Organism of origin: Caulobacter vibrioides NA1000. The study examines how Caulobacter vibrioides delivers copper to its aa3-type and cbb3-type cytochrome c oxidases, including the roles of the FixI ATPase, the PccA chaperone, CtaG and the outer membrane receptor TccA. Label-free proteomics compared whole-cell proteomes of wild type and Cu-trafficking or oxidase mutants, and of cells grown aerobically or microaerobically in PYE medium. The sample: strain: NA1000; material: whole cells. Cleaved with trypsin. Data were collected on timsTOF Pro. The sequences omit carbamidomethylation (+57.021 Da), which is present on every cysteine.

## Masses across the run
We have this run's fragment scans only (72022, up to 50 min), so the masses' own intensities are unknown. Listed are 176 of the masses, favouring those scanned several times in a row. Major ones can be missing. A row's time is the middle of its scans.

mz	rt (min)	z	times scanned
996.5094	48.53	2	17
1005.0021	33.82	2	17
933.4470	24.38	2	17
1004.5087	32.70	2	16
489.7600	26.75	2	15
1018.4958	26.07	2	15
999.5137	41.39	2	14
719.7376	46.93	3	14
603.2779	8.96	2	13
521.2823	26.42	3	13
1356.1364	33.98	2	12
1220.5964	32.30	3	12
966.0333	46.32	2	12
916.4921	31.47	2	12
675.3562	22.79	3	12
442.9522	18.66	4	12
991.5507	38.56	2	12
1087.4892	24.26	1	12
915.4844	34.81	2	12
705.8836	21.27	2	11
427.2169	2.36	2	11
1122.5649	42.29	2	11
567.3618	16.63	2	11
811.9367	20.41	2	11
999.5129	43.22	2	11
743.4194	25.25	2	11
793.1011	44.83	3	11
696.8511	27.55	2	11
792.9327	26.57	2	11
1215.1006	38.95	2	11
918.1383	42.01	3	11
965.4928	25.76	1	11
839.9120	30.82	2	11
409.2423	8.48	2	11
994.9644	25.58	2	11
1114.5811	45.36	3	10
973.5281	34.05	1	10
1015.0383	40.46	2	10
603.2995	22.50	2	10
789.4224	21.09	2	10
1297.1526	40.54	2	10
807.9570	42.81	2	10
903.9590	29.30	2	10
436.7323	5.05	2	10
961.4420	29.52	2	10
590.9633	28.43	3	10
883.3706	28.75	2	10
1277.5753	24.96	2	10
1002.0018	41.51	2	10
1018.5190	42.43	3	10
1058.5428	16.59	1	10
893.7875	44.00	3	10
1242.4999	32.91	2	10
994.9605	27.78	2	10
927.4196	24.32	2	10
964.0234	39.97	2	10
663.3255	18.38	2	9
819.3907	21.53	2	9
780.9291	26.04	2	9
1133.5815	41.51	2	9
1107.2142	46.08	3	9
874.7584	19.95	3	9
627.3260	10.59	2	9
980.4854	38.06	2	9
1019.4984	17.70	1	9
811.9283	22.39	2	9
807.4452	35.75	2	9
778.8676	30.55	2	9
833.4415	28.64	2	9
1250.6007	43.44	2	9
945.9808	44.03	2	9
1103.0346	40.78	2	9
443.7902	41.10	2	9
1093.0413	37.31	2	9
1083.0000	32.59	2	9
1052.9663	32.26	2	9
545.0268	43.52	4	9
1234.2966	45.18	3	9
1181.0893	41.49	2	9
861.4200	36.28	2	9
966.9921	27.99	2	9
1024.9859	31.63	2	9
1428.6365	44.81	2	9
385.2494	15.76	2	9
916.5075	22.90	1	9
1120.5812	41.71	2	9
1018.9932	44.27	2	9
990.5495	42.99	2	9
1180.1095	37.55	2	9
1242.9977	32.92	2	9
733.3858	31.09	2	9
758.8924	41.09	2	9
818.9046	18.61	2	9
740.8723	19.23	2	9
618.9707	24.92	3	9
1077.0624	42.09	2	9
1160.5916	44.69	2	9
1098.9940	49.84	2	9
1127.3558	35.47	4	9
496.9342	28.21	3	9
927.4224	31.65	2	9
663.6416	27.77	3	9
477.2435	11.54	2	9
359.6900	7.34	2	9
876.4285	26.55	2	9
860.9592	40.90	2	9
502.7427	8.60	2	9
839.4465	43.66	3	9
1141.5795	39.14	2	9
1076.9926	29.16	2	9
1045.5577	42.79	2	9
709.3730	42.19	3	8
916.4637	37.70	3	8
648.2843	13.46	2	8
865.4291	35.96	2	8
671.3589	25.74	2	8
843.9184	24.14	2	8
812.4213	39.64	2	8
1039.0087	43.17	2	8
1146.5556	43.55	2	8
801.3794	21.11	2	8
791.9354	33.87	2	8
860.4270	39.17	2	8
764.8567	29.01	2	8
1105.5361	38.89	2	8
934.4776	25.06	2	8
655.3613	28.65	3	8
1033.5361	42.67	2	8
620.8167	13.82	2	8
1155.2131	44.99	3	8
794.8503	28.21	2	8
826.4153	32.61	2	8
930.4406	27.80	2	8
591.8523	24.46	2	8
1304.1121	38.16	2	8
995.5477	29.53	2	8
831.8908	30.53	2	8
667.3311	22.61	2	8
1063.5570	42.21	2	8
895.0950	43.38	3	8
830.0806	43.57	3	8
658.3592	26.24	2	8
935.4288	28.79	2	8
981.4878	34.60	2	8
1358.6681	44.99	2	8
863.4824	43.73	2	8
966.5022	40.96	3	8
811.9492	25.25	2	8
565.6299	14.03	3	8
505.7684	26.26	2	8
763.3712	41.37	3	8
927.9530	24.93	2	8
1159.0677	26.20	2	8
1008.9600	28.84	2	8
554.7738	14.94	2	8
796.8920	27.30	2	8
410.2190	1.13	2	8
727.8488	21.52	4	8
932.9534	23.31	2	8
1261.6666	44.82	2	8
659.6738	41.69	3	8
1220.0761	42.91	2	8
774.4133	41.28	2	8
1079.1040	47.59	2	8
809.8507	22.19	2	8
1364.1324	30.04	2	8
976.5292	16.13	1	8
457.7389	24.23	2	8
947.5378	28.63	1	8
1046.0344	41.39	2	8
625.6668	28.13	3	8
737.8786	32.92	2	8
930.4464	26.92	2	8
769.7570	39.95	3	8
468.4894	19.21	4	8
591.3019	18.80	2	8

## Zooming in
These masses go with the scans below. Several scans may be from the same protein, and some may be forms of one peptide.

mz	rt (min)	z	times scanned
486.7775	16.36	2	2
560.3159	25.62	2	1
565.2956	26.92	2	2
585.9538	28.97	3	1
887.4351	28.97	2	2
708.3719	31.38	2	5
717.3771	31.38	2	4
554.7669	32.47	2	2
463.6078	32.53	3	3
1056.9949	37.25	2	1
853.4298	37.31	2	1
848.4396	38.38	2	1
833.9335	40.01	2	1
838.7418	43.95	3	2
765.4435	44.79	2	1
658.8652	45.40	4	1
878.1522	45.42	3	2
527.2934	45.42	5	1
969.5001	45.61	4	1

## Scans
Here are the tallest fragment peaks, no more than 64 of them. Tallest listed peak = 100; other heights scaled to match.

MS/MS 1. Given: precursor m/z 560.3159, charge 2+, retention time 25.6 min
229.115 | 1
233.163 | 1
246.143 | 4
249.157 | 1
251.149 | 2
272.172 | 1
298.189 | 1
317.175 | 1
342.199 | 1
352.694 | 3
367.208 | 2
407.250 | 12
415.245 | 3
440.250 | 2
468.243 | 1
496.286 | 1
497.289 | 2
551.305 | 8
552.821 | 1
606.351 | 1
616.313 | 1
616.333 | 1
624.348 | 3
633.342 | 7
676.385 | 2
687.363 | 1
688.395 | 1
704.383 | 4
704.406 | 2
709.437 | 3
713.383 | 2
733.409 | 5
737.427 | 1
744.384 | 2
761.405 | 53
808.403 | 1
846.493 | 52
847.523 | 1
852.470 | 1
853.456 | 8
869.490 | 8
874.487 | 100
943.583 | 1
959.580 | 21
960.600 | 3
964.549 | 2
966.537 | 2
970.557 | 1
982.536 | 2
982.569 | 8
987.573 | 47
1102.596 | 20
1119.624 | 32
Shortlist:
  HLRPEAGLLN (0.99)
Source protein: 3-isopropylmalate dehydrogenase (leuB, Q9ABN3)
Peaks accounted for:
- y2 +LN, 246.143
- y6, 616.333
- y7 +P, 713.383
- y8 +R, 869.490
- y9 +L, 982.569
- b2 +HL, 251.149
- b3 +R, 407.250
- b5 +PE, 633.342
- b5++, 317.175
- b6 +A, 704.383
- b6++, 352.694
- b7 +G, 761.405
- b8 +L, 874.487
- b9 +L, 987.573
- y2-NH3, 229.115
- y3-NH3, 342.199
- y9-H2O, 964.549
- b5-NH3, 616.313
- b6-NH3, 687.363
- b7-NH3, 744.384
- b9-NH3, 970.557
- a6, 676.385
- a7, 733.409
- a8, 846.493
- a9, 959.580
- prec-H2O++, 551.305
- prec, 1119.624
- int PEAGL, 468.243
- int LRPE, 496.286

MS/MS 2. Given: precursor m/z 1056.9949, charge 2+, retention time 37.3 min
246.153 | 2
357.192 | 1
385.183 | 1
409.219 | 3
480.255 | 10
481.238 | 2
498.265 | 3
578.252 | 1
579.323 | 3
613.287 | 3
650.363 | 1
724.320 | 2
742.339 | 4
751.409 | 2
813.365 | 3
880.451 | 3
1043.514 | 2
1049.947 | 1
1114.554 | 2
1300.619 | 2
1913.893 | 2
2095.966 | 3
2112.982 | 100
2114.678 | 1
Shortlist:
  AQGQLDEAGEAYETAVAYAR (0.99)
Source protein: Tetratricopeptide repeat protein (CCNA_00415, A0A0H3C4J4)
Peaks accounted for:
- y2 +AR, 246.153
- y3 +Y, 409.219
- y4 +A, 480.255
- y5 +V, 579.323
- y6 +A, 650.363
- y7 +T, 751.409
- y8 +E, 880.451
- y9 +Y, 1043.514
- y10 +A, 1114.554
- y12 +GE, 1300.619
- y18, 1913.893
- b4, 385.183
- b5 +L, 498.265
- b6 +D, 613.287
- b7 +E, 742.339
- b8 +A, 813.365
- b5-NH3, 481.238
- b7-H2O, 724.320
- prec, 2112.982

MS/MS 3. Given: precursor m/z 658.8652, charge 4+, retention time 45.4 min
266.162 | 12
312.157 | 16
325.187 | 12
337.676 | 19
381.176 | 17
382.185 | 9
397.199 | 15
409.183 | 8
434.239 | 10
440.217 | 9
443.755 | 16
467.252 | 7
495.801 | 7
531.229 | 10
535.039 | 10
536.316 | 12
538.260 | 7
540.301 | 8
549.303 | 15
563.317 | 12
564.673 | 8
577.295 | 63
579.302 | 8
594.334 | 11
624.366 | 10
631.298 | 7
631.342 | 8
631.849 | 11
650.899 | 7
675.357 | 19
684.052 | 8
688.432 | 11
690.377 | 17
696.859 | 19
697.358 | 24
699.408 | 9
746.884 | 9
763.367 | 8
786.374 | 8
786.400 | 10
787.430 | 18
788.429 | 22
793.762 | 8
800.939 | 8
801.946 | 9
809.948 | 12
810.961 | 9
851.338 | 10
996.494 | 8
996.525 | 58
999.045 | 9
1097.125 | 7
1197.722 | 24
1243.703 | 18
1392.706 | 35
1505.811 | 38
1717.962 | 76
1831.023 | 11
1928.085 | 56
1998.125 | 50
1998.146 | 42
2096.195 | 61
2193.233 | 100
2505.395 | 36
Shortlist:
  GAPVDPPAPLVLIMHKPLGVVCSHK (0.99)
Source protein: Pseudouridine synthase (CCNA_01915, A0A0H3C9F0)
Peaks accounted for:
- y4, 531.229
- y7 +GVV, 786.400
- y9 +PL, 996.525
- y11++ +HK, 631.342
- y12 +M, 1392.706
- y12++, 696.859
- y13 +I, 1505.811
- y14++ +L, 809.948
- y14+++, 540.301
- y15 +V, 1717.962
- y16 +L, 1831.023
- y17 +P, 1928.085
- y19 +PA, 2096.195
- y19+++, 699.408
- y20 +P, 2193.233
- y20++, 1097.125
- b4, 325.187
- b5 +D, 440.217
- y2-H2O, 266.162
- y14-H2O++, 800.939
- y23-H2O++, 1243.703
- int PVD, 312.157
- int DPPA, 381.176
- int MHK, 397.199
- int PVDPPA, 577.295
- y11++ isotope, 631.849
- y12++ isotope, 697.358

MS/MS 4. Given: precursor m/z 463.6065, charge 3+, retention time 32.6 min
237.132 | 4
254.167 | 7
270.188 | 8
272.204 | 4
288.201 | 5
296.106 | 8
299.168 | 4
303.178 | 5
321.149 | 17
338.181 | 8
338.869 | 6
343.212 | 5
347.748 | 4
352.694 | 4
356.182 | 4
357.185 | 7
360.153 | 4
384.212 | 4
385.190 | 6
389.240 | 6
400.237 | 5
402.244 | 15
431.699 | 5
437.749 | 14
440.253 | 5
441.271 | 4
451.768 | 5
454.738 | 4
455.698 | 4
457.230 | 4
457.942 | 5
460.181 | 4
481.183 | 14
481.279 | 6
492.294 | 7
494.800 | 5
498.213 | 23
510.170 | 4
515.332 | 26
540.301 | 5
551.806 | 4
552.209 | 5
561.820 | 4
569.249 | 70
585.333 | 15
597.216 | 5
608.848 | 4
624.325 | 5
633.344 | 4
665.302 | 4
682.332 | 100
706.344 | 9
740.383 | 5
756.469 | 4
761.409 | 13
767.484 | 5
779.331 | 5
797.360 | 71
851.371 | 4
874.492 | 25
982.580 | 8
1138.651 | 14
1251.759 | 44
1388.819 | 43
Against scan 1, the neutral mass is about 269.18 Da heavier. Recurring here: that scan's b5, b6++, b7 and b8. Shifted by that mass: scan 1's y2 to 515.332 (y4 here), y7 to 982.580 (y9 here), y8 to 1138.651 (y10 here), y9 to 1251.759 (y11 here).
Shortlist:
  HLRPEAGLLNLR (0.99)
Source protein: 3-isopropylmalate dehydrogenase (leuB, Q9ABN3)
Peaks accounted for:
- y2 +LR, 288.201
- y3 +N, 402.244
- y4 +L, 515.332
- y7 +AGL, 756.469
- y9 +PE, 982.580
- y10 +R, 1138.651
- y11 +L, 1251.759
- b5, 633.344
- b6++ +A, 352.694
- b7 +G, 761.409
- b8 +L, 874.492
- b8++, 437.749
- b3-H2O, 389.240
- prec-NH3+++, 457.942
- prec, 1388.819

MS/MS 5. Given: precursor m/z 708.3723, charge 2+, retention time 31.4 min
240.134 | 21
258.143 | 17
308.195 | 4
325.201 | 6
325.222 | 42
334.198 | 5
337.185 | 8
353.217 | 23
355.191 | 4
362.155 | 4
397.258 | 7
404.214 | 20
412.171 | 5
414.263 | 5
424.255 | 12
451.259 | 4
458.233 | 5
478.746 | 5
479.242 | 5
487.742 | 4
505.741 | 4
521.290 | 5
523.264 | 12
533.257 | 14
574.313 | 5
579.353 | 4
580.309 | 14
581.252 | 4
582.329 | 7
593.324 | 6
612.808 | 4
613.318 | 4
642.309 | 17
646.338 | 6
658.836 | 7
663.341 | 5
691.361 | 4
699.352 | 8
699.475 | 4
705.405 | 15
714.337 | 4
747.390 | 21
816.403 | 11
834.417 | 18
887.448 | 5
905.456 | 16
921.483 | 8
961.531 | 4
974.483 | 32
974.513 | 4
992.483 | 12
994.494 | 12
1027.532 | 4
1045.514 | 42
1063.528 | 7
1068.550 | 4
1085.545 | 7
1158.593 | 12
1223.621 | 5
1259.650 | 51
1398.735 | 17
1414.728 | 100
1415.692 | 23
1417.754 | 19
Shortlist:
  GVTLAS[-18.0106]ASTLEAEGK (0.90)
Source protein: Large ribosomal subunit protein uL18 (rplR, B8H4F0)
Peaks accounted for:
- y4, 404.214
- y5 +E, 533.257
- y6 +L, 646.338
- y7 +T, 747.390
- y8 +S, 834.417
- y9 +A, 905.456
- y10 +S[-18.0106], 974.483
- y10++, 487.742
- y11 +A, 1045.514
- y11++, 523.264
- y12 +L, 1158.593
- y13 +T, 1259.650
- b3 +GVT, 258.143
- b7, 582.329
- y8-H2O, 816.403
- y9-H2O, 887.448
- b3-H2O, 240.134
- b4-H2O, 353.217
- b5-H2O, 424.255

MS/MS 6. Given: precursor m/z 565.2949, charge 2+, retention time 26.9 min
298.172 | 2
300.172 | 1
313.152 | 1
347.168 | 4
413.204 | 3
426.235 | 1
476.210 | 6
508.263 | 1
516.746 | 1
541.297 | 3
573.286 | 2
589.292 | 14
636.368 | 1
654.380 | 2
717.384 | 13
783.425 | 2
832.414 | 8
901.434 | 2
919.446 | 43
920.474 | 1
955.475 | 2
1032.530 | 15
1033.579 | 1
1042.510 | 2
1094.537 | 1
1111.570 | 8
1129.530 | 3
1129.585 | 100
Shortlist:
  PISDKLEGDR (0.99)
Source protein: Tellurium resistance protein terC (CCNA_03796, A0A0H3CD83)
Peaks accounted for:
- y3 +GDR, 347.168
- y4 +E, 476.210
- y5 +L, 589.292
- y6 +K, 717.384
- y7 +D, 832.414
- y8 +S, 919.446
- y9 +I, 1032.530
- b3 +PIS, 298.172
- b4 +D, 413.204
- b5 +K, 541.297
- b6 +L, 654.380
- b7 +E, 783.425
- b9 +GD, 955.475
- y8-H2O, 901.434
- b6-H2O, 636.368
- prec, 1129.585

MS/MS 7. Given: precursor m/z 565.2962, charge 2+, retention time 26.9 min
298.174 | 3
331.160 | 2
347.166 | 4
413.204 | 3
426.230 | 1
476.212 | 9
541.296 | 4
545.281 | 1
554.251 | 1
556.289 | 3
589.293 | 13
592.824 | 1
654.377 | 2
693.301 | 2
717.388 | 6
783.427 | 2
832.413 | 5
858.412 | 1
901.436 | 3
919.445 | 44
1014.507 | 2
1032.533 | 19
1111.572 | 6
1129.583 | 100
The same precursor as scan 6 and at about the same time. Shared peaks include scan 6's b7, y3, y4, y5, y6, y7, y8 and y9.
Shortlist:
  PISDKLEGDR (0.99)
Source protein: Tellurium resistance protein terC (CCNA_03796, A0A0H3CD83)
Peaks accounted for:
- y3 +GDR, 347.166
- y4 +E, 476.212
- y5 +L, 589.293
- y6 +K, 717.388
- y7 +D, 832.413
- y8 +S, 919.445
- y9 +I, 1032.533
- b3 +PIS, 298.174
- b4 +D, 413.204
- b5 +K, 541.296
- b6 +L, 654.377
- b7 +E, 783.427
- y8-H2O, 901.436
- y9-H2O, 1014.507
- prec-H2O++, 556.289
- prec, 1129.583
- int SDK, 331.160

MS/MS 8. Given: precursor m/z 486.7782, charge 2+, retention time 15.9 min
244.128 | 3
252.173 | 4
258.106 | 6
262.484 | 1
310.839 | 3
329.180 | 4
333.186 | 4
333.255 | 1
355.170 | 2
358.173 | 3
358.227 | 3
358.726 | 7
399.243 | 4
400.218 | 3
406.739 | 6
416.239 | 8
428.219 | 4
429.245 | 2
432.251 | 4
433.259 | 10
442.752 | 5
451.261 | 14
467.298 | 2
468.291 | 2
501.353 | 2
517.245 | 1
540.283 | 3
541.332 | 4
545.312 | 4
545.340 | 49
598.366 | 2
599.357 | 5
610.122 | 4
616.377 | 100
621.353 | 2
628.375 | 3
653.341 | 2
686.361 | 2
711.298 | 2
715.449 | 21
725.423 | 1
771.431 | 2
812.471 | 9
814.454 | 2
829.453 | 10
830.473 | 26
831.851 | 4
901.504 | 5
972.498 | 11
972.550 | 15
Shortlist:
  AADVALKER (0.99)
Source protein: Flavin prenyltransferase UbiX (ubiX, A0A0H3CD02)
Peaks accounted for:
- y3 +KER, 432.251
- y4 +L, 545.340
- y5 +A, 616.377
- y6 +V, 715.449
- y6++, 358.227
- y7 +D, 830.473
- y8 +A, 901.504
- y8++, 451.261
- b3 +AAD, 258.106
- b5 +VA, 428.219
- y5-H2O, 598.366
- y5-NH3, 599.357
- y7-H2O, 812.471
- y7-H2O++, 406.739
- y8-NH3++, 442.752
- a5, 400.218
- prec, 972.550

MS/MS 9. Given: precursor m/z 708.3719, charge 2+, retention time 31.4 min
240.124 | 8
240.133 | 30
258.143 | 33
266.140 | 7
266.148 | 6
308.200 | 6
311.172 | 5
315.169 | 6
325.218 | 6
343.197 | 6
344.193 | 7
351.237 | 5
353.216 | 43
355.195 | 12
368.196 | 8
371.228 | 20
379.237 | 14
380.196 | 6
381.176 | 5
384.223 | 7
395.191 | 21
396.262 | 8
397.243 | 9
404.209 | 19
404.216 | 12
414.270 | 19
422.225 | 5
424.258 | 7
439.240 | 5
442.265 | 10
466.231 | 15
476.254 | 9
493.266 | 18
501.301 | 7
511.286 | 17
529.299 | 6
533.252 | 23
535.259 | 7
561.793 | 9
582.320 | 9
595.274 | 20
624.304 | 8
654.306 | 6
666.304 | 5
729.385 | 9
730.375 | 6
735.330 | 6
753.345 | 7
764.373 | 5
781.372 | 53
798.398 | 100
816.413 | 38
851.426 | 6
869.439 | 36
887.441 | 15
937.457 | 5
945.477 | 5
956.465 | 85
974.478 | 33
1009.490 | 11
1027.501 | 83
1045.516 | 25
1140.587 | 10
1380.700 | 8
Same precursor as scan 5 and at about the same time. A modification may sit on another residue here, which would move the fragments between the two sites. Shared peaks include that scan's b3, y4, y5, y10 and y11.
Shortlist:
  GVTLASAST[-18.0106]LEAEGK (0.75)
  GVTLASAS[-18.0106]TLEAEGK (0.10)
These differ only in where the modification sits.
Source protein: Large ribosomal subunit protein uL18 (rplR, B8H4F0)
Fragments explained for the leading candidate:
- y4, 404.216
- y5 +E, 533.252
- y7 +T[-18.0106]L, 729.385
- y8 +S, 816.413
- y9 +A, 887.441
- y10 +S, 974.478
- y11 +A, 1045.516
- b3 +GVT, 258.143
- b4 +L, 371.228
- b5 +A, 442.265
- b6 +S, 529.299
- y3-H2O, 315.169
- y8-H2O, 798.398
- y9-H2O, 869.439
- y10-H2O, 956.465
- y11-H2O, 1027.501
- y12-H2O, 1140.587
- b3-H2O, 240.133
- b4-H2O, 353.216
- b5-H2O, 424.258
- b6-H2O, 511.286
- b7-H2O, 582.320
- a5, 414.270
- a6, 501.301
- int LASA, 343.197
- int AST[-18.0106]L, 355.195

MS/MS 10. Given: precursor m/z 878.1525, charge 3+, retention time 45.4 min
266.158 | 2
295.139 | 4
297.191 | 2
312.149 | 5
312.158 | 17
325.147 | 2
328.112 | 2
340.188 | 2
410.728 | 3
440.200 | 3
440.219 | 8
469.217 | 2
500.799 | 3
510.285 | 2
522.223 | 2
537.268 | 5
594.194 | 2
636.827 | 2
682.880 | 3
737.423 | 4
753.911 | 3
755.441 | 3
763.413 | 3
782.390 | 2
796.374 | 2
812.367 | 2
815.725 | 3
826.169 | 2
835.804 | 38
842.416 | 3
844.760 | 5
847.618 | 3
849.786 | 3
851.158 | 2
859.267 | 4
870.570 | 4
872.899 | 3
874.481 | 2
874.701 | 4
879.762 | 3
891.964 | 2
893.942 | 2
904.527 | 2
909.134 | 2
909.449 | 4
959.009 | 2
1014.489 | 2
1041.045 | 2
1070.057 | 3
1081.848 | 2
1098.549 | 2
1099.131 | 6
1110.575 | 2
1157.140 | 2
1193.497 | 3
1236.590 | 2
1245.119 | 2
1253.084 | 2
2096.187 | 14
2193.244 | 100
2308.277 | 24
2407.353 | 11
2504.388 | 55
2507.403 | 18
The same neutral mass as scan 3, at another charge and at about the same time. Shared peaks include that scan's b5, y19 and y20.
Shortlist:
  GAPVDPPAPLVLIMHKPLGVVCSHK (0.60)
Source protein: Pseudouridine synthase (CCNA_01915, A0A0H3C9F0), if the peptide is right
Peaks accounted for:
- y19, 2096.187
- y20 +P, 2193.244
- y21 +D, 2308.277
- y22 +V, 2407.353
- y23 +P, 2504.388
- b5, 440.219
- b6 +P, 537.268
- int PVD, 312.158
- int IMHK, 510.285

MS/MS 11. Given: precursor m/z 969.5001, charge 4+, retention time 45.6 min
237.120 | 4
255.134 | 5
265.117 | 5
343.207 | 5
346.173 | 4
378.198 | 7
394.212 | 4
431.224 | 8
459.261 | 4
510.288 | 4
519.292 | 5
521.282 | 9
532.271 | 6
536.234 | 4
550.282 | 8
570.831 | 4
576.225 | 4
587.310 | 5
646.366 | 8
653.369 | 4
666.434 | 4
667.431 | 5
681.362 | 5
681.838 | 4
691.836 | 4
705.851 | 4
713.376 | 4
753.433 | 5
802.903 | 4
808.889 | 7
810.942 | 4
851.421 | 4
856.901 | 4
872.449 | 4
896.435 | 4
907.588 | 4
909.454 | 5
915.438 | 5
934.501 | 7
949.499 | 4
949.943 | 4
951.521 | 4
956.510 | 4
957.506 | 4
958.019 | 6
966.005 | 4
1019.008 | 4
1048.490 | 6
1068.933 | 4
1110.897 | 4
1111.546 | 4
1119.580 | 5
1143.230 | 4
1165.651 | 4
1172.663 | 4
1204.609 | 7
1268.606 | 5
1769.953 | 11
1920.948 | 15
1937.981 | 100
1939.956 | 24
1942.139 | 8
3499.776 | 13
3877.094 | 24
Shortlist:
  TYLATLDRPLNGSEGEVFAAGTLMLDSEEKPLLPAR (0.60)
Source protein: Pseudouridine synthase (CCNA_01915, A0A0H3C9F0), if the peptide is right
Peaks accounted for:
- y3 +PAR, 343.207
- y6 +PLL, 666.434
- y16, 1769.953
- y18++ +AA, 956.510
- b2 +TY, 265.117
- b3 +L, 378.198
- b5 +AT, 550.282
- b8 +LDR, 934.501
- b4-H2O, 431.224
- b5-H2O, 532.271
- a2, 237.120
- prec++, 1937.981

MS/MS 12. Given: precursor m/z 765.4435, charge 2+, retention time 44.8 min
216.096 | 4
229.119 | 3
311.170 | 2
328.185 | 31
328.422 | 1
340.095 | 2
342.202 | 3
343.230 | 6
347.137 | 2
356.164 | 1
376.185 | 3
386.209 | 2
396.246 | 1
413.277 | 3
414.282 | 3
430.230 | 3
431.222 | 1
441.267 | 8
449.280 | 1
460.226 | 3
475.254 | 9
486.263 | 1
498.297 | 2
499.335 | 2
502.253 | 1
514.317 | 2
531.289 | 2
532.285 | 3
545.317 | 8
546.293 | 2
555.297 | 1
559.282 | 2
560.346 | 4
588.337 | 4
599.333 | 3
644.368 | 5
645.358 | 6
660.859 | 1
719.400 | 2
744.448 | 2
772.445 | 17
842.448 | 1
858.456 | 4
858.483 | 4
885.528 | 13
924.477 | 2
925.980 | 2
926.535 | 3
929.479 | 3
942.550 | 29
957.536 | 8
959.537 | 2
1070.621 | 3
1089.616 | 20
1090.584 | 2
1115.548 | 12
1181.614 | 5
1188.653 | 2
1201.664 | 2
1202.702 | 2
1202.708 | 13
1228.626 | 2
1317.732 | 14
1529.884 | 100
Shortlist:
  VLDLFGLSWRPVK (0.99)
Source protein: Flavin prenyltransferase UbiX (ubiX, A0A0H3CD02)
Peaks accounted for:
- y3 +PVK, 343.230
- y4 +R, 499.335
- y6 +SW, 772.445
- y7 +L, 885.528
- y8 +G, 942.550
- y9 +F, 1089.616
- y9++, 545.317
- y10 +L, 1202.702
- y11 +D, 1317.732
- b3 +VLD, 328.185
- b4 +L, 441.267
- b5 +F, 588.337
- b6 +G, 645.358
- a4, 413.277
- a5, 560.346
- prec, 1529.884
- int LDL, 342.202
- int DLF, 376.185
Probably mixed in: LSQMLVDVLAEGVR (2+), giving y5 531.289, y6 644.368, y9 957.536, y10 1070.621, y11 1201.664

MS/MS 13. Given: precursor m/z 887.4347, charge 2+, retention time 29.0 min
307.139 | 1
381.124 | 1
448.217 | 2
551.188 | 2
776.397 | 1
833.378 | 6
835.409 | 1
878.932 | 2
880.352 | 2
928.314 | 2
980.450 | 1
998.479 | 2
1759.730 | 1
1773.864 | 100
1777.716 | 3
Shortlist:
  KGFDTQVYTTSEIER (0.60)
Source protein: 3-isopropylmalate dehydrogenase (leuB, Q9ABN3), if the peptide is right
Peaks accounted for:
- y7, 835.409
- y8 +Y, 998.479
- b4, 448.217
- b7 +TQV, 776.397
- y8-H2O, 980.450
- prec-NH3++, 878.932
- prec, 1773.864

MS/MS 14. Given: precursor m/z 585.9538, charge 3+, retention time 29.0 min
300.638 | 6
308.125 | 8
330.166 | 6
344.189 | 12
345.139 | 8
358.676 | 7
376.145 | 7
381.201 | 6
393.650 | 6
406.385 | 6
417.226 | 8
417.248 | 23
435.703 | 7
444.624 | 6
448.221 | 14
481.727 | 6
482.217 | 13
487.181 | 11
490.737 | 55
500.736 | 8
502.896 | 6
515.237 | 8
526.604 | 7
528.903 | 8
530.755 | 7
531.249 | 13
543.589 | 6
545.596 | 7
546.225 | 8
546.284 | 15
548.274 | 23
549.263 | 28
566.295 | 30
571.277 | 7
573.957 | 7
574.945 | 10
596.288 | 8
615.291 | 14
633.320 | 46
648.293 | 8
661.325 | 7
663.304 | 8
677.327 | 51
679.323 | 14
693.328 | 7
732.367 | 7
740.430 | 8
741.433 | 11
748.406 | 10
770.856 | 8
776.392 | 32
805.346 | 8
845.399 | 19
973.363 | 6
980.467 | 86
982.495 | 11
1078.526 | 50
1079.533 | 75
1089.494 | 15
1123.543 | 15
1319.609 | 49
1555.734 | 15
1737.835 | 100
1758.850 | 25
Shortlist:
  KGFDTQVYTT[-18.0106]SEIER (0.50)
  KGFDTQVYT[-18.0106]TSEIER (0.35)
These differ only in where the modification sits.
Source protein: 3-isopropylmalate dehydrogenase (leuB, Q9ABN3)
Fragments explained for the leading candidate:
- y3 +IER, 417.248
- y4 +E, 546.284
- y5 +S, 633.320
- y6++ +T[-18.0106], 358.676
- y8 +YT, 980.467
- y8++, 490.737
- y9 +V, 1079.533
- b4, 448.221
- b5 +T, 549.263
- b6 +Q, 677.327
- b7 +V, 776.392
- b10 +YTT[-18.0106], 1123.543
- y8-H2O++, 481.727
- y8-NH3++, 482.217
- b5-H2O, 531.249
- b6-H2O++, 330.166
- int DTQ, 345.139

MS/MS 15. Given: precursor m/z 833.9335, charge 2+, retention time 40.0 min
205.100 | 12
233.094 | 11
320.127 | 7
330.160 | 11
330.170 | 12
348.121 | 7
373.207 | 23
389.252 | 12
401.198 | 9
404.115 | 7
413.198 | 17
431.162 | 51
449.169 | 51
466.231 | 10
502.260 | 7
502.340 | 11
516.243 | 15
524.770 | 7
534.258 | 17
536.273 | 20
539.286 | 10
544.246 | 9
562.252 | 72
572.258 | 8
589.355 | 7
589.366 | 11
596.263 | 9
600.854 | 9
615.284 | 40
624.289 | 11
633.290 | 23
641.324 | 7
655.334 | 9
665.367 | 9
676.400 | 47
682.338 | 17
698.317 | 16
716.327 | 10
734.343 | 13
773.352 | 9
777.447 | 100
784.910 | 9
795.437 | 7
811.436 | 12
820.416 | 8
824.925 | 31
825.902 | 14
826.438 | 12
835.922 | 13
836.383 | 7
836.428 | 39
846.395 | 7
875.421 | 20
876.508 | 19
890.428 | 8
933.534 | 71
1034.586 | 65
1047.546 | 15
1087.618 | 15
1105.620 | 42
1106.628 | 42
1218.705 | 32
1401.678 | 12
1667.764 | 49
Shortlist:
  TMSEIATGVTSSLLTR (0.99)
Source protein: Flavin prenyltransferase UbiX (ubiX, A0A0H3CD02)
Peaks accounted for:
- y3 +LTR, 389.252
- y4 +L, 502.340
- y5 +S, 589.366
- y6 +S, 676.400
- y7 +T, 777.447
- y8 +V, 876.508
- y9 +G, 933.534
- y10 +T, 1034.586
- y11 +A, 1105.620
- y12 +I, 1218.705
- b2 +TM, 233.094
- b3 +S, 320.127
- b4 +E, 449.169
- b5 +I, 562.252
- b6 +A, 633.290
- b7 +T, 734.343
- b9 +GV, 890.428
- y11-H2O, 1087.618
- y12-H2O++, 600.854
- y13-H2O++, 665.367
- b4-H2O, 431.162
- b5-H2O, 544.246
- b6-H2O, 615.284
- b7-H2O, 716.327
- b8-H2O, 773.352
- a2, 205.100
- a5, 534.258
- prec-H2O++, 824.925
- int MSE, 348.121
- y11 isotope, 1106.628

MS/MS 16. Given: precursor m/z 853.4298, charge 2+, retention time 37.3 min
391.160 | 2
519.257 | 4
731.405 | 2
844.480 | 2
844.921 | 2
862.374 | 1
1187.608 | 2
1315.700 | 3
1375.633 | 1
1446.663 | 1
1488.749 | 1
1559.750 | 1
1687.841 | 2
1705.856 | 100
Shortlist:
  FAGDKPMDLTNNAALK (0.90)
Source protein: Tellurium resistance protein terC (CCNA_03796, A0A0H3CD83)
Peaks accounted for:
- y7, 731.405
- y8 +L, 844.480
- y11 +PMD, 1187.608
- y12 +K, 1315.700
- b4, 391.160
- b5 +K, 519.257
- b8 +PMD, 862.374
- b13, 1375.633
- b14 +A, 1446.663
- b15 +L, 1559.750
- prec-NH3++, 844.921
- prec, 1705.856

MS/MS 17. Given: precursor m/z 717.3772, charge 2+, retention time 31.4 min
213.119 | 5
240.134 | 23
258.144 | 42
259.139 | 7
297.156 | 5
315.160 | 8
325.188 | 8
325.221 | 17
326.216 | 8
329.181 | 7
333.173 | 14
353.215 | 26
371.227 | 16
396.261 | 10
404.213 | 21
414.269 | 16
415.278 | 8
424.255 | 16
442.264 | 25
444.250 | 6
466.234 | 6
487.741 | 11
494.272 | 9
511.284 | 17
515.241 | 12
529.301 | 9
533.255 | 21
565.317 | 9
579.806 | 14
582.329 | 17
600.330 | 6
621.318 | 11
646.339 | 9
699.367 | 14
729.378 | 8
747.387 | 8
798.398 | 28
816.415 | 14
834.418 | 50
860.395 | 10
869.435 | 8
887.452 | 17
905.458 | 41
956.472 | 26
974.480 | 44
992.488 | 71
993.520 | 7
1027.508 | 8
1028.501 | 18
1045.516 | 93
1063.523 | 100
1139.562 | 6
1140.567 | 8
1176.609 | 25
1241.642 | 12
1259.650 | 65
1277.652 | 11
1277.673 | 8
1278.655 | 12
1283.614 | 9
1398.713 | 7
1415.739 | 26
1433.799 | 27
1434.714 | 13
Against scan 5, this peptide measures about 18.01 Da heavier. Shared peaks include that scan's b3, y4, y5, y6, y7, y8 and y9. Shifted by that mass: that scan's b7 to 600.330, y10 to 992.488, y11 to 1063.523, y12 to 1176.609, y13 to 1277.652.
Shortlist:
  GVTLASASTLEAEGK (0.99)
Source protein: Large ribosomal subunit protein uL18 (rplR, B8H4F0)
Peaks accounted for:
- y3 +EGK, 333.173
- y4 +A, 404.213
- y5 +E, 533.255
- y6 +L, 646.339
- y7 +T, 747.387
- y8 +S, 834.418
- y9 +A, 905.458
- y10 +S, 992.488
- y11 +A, 1063.523
- y12 +L, 1176.609
- y13 +T, 1277.652
- b3 +GVT, 258.144
- b4 +L, 371.227
- b5 +A, 442.264
- b6 +S, 529.301
- b7 +A, 600.330
- y5-H2O, 515.241
- y7-H2O, 729.378
- y8-H2O, 816.415
- y9-H2O, 887.452
- y10-H2O, 974.480
- y10-H2O++, 487.741
- y11-H2O, 1045.516
- y12-H2O++, 579.806
- y13-H2O, 1259.650
- b3-H2O, 240.134
- b4-H2O, 353.215
- b5-H2O, 424.255
- b6-H2O, 511.284
- b7-H2O, 582.329
- a5, 414.269
- y13 isotope, 1278.655

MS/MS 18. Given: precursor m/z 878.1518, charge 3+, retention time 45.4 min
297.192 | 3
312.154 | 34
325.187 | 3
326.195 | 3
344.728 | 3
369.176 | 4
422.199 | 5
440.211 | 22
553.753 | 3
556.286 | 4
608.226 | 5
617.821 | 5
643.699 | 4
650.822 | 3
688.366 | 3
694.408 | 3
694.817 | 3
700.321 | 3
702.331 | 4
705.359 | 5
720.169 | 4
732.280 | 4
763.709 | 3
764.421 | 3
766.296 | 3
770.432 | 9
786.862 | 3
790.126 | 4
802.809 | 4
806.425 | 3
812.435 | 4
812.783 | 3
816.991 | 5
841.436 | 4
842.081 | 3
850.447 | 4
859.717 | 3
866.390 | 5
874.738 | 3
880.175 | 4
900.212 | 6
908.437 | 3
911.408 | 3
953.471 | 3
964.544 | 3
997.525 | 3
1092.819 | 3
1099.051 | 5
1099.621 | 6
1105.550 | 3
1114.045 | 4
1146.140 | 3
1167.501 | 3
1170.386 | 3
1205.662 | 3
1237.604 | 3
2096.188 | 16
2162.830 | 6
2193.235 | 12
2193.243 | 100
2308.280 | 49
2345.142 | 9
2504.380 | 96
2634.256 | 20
The same neutral mass as scan 3, in a different charge state and at about the same time. The peaks in common include that scan's b4, b5, y19 and y20.
Shortlist:
  GAPVDPPAPLVLIMHKPLGVVCSHK (0.60)
Source protein: Pseudouridine synthase (CCNA_01915, A0A0H3C9F0), if the peptide is right
Peaks accounted for:
- y17++, 964.544
- y19 +PA, 2096.188
- y20 +P, 2193.243
- y21 +D, 2308.280
- y23 +PV, 2504.380
- b4, 325.187
- b5 +D, 440.211
- b8 +PPA, 705.359
- y21-NH3++, 1146.140
- b5-H2O, 422.199
- a4, 297.192
- int PVD, 312.154

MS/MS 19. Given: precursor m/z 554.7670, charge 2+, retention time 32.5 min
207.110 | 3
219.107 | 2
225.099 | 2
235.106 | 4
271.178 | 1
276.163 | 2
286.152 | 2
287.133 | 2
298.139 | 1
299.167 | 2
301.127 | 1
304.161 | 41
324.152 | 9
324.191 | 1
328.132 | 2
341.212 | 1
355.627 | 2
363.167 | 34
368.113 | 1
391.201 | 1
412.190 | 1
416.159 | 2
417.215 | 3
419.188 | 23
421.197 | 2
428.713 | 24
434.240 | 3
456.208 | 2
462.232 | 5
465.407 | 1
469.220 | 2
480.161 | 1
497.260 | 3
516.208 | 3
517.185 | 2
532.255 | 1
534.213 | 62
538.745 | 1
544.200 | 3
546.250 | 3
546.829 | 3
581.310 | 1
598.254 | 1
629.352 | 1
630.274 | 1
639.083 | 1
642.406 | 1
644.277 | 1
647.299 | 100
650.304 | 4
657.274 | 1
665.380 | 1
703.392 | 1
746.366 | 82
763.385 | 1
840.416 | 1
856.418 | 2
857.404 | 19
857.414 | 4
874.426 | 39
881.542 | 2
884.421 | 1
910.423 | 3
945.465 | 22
Shortlist:
  YAQVIDDER (0.99)
Source protein: Large ribosomal subunit protein uL18 (rplR, B8H4F0)
Peaks accounted for:
- y2 +ER, 304.161
- y3 +D, 419.188
- y4 +D, 534.213
- y5 +I, 647.299
- y5++, 324.152
- y6 +V, 746.366
- y7 +Q, 874.426
- y8 +A, 945.465
- b2 +YA, 235.106
- b3 +Q, 363.167
- b4 +V, 462.232
- y2-H2O, 286.152
- y2-NH3, 287.133
- y4-H2O, 516.208
- y4-NH3, 517.185
- y5-NH3, 630.274
- y7-H2O, 856.418
- y7-NH3, 857.404
- y7-H2O++, 428.713
- a2, 207.110
- a4, 434.240
- prec-NH3++, 546.250

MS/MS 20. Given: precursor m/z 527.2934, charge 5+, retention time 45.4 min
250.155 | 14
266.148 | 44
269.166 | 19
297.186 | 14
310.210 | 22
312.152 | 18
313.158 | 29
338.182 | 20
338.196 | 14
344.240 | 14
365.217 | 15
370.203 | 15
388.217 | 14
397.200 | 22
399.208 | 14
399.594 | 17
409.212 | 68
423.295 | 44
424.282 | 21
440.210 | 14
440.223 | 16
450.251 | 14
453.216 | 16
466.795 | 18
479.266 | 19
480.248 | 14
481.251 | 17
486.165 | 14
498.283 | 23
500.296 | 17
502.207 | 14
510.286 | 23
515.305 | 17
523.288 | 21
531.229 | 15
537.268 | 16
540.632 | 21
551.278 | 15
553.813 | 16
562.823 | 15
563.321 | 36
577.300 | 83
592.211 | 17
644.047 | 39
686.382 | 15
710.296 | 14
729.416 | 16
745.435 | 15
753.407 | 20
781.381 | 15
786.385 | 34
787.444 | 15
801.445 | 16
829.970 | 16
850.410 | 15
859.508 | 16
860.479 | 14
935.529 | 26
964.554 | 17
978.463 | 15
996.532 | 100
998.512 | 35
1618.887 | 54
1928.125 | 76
Same neutral mass as scan 3, at another charge and at about the same time. The peaks in common include scan 3's b5, y4, y7, y9 and y17.
Shortlist:
  GAPVDPPAPLVLIMHKPLGVVCSHK (0.90)
Source protein: Pseudouridine synthase (CCNA_01915, A0A0H3C9F0)
Peaks accounted for:
- y4, 531.229
- y7 +GVV, 786.385
- y9 +PL, 996.532
- y10++ +K, 562.823
- y13++ +IMH, 753.407
- y14 +L, 1618.887
- y17 +PLV, 1928.125
- y17++, 964.554
- b5, 440.210
- b6 +P, 537.268
- y10-H2O++, 553.813
- y14-NH3++, 801.445
- int PPA, 266.148
- int PLV, 310.210
- int MHK, 397.200
- int PLVL, 423.295
- int IMHK, 510.286
- int PVDPPA, 577.300

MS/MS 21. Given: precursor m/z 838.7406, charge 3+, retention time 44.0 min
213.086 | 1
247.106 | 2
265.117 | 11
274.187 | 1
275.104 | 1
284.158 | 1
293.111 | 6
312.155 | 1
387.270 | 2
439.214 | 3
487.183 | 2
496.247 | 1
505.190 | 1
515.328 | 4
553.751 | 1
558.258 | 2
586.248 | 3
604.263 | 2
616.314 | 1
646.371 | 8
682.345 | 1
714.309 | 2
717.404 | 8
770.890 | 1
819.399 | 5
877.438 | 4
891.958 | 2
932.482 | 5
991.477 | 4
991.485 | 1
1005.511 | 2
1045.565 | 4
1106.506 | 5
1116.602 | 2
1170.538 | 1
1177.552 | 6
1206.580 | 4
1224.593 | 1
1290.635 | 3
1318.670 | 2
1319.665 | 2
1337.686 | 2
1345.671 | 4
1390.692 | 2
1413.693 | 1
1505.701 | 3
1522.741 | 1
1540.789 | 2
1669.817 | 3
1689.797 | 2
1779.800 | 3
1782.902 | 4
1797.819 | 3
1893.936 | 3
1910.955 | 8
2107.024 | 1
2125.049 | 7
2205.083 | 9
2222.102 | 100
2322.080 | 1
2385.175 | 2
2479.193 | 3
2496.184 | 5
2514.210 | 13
Shortlist:
  EYPDVQLEHILADNCAMQLVR (0.99)
Source protein: 3-isopropylmalate dehydrogenase (leuB, Q9ABN3)
Peaks accounted for:
- y2 +VR, 274.187
- y3 +L, 387.270
- y4 +Q, 515.328
- y5 +M, 646.371
- y6 +A, 717.404
- y7 +C, 877.438
- y7++, 439.214
- y8 +N, 991.477
- y8++, 496.247
- y9 +D, 1106.506
- y9++, 553.751
- y10 +A, 1177.552
- y11 +L, 1290.635
- y13 +HI, 1540.789
- y13++, 770.890
- y14 +E, 1669.817
- y15 +L, 1782.902
- y15++, 891.958
- y16 +Q, 1910.955
- y17++ +V, 1005.511
- y18 +D, 2125.049
- y19 +P, 2222.102
- y20 +Y, 2385.175
- b2 +EY, 293.111
- b4 +PD, 505.190
- b5 +V, 604.263
- b10, 1224.593
- b11 +L, 1337.686
- b14++ +ADN, 819.399
- b15 +C, 1797.819
- b20++, 1170.538
- y13-H2O, 1522.741
- y16-NH3, 1893.936
- y18-H2O, 2107.024
- y19-NH3, 2205.083
- b2-H2O, 275.104
- b4-H2O, 487.183
- b5-H2O, 586.248
- b6-H2O, 714.309
- b10-H2O, 1206.580
- b11-H2O, 1319.665
- b12-H2O, 1390.692
- b13-H2O, 1505.701
- b15-H2O, 1779.800
- b20-H2O, 2322.080
- a2, 265.117
- prec, 2514.210
- int PD, 213.086
- int PDV, 312.155
- int PDVQLE, 682.345

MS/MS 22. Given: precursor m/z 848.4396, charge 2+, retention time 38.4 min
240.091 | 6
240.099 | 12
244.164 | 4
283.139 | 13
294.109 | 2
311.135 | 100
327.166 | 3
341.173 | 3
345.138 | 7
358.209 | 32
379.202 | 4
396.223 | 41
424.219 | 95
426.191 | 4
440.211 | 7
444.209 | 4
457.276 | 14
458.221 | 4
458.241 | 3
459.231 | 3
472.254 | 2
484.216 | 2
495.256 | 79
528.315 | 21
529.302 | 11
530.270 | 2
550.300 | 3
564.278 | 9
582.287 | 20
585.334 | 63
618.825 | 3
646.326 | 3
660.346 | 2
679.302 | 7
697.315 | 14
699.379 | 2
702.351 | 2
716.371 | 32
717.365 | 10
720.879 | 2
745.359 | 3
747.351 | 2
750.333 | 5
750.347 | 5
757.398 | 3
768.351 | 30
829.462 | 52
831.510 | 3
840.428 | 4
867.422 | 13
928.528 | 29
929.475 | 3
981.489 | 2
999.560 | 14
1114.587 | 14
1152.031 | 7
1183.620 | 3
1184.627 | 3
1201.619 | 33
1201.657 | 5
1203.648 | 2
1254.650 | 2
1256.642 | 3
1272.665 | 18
Shortlist:
  [-18.0106]-EQALASDAVLMGAVGGPK (0.35)
  [-18.0106]-EQAIASDAVLMGAVGGPK (0.35)
I/L variants: identical fragment masses.
Source protein: 3-isopropylmalate dehydrogenase (leuB, Q9ABN3), if the peptide is right
Fragments explained for the leading candidate:
- y2 +PK, 244.164
- y4 +GG, 358.209
- y5 +V, 457.276
- y6 +A, 528.315
- y7 +G, 585.334
- y8 +M, 716.371
- y9 +L, 829.462
- y10 +V, 928.528
- y11 +A, 999.560
- y12 +D, 1114.587
- y13 +S, 1201.619
- y14 +A, 1272.665
- b2 +[-18.0106]-EQ, 240.099
- b3 +A, 311.135
- b4 +L, 424.219
- b5 +A, 495.256
- b6 +S, 582.287
- b7 +D, 697.315
- b8 +A, 768.351
- b9 +V, 867.422
- y13-H2O, 1183.620
- y14-H2O, 1254.650
- b3-NH3, 294.109
- b6-H2O, 564.278
- b7-H2O, 679.302
- b8-H2O, 750.347
- a3, 283.139
- a4, 396.223
- int ASDA, 345.138
- y13-H2O isotope, 1184.627

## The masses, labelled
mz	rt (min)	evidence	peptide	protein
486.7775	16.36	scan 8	AADVALKER	ubiX
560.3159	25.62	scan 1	HLRPEAGLLN	leuB
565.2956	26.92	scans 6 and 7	PISDKLEGDR	Tellurium resistance protein terC (A0A0H3CD83)
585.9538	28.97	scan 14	KGFDTQVYTT[-18.0106]SEIER (site uncertain)	leuB
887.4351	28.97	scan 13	KGFDTQVYTTSEIER (uncertain)	leuB, if the peptide is right
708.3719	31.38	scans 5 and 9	GVTLAS[-18.0106]ASTLEAEGK	rplR
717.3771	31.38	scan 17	GVTLASASTLEAEGK	rplR
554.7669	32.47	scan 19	YAQVIDDER	rplR
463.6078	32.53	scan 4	HLRPEAGLLNLR	leuB
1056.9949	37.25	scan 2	AQGQLDEAGEAYETAVAYAR	Tetratricopeptide repeat protein (A0A0H3C4J4)
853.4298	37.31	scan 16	FAGDKPMDLTNNAALK	Tellurium resistance protein terC (A0A0H3CD83)
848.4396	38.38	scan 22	[-18.0106]-EQALASDAVLMGAVGGPK (only a guess)	leuB, if the peptide is right
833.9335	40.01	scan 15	TMSEIATGVTSSLLTR	ubiX
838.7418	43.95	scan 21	EYPDVQLEHILADNCAMQLVR	leuB
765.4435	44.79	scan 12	VLDLFGLSWRPVK	ubiX
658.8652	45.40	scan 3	GAPVDPPAPLVLIMHKPLGVVCSHK	Pseudouridine synthase (A0A0H3C9F0)
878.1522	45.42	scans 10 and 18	GAPVDPPAPLVLIMHKPLGVVCSHK (uncertain)	Pseudouridine synthase (A0A0H3C9F0), if the peptide is right
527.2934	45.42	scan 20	GAPVDPPAPLVLIMHKPLGVVCSHK	Pseudouridine synthase (A0A0H3C9F0)
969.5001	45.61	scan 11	TYLATLDRPLNGSEGEVFAAGTLMLDSEEKPLLPAR (uncertain)	Pseudouridine synthase (A0A0H3C9F0), if the peptide is right

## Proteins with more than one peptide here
- Scans 1, 4, 14 and 21: 4 peptides of 3-isopropylmalate dehydrogenase (leuB, Q9ABN3). These scans cover residues 80-91, 152-166 and 208-228 of its 350 residues. Scans 13 and 22 may belong here too.
- Scans 5, 9, 17 and 19: 2 peptides of Large ribosomal subunit protein uL18 (rplR, B8H4F0). These scans cover residues 40-63 of its 116 residues.
- Scans 6, 7 and 16: 2 peptides of Tellurium resistance protein terC (CCNA_03796, A0A0H3CD83). These scans cover residues 161-176 and 183-192 of its 336 residues.
- Scans 8, 12 and 15: 3 peptides of Flavin prenyltransferase UbiX (ubiX, A0A0H3CD02). These scans cover residues 99-123 and 178-190 of its 205 residues.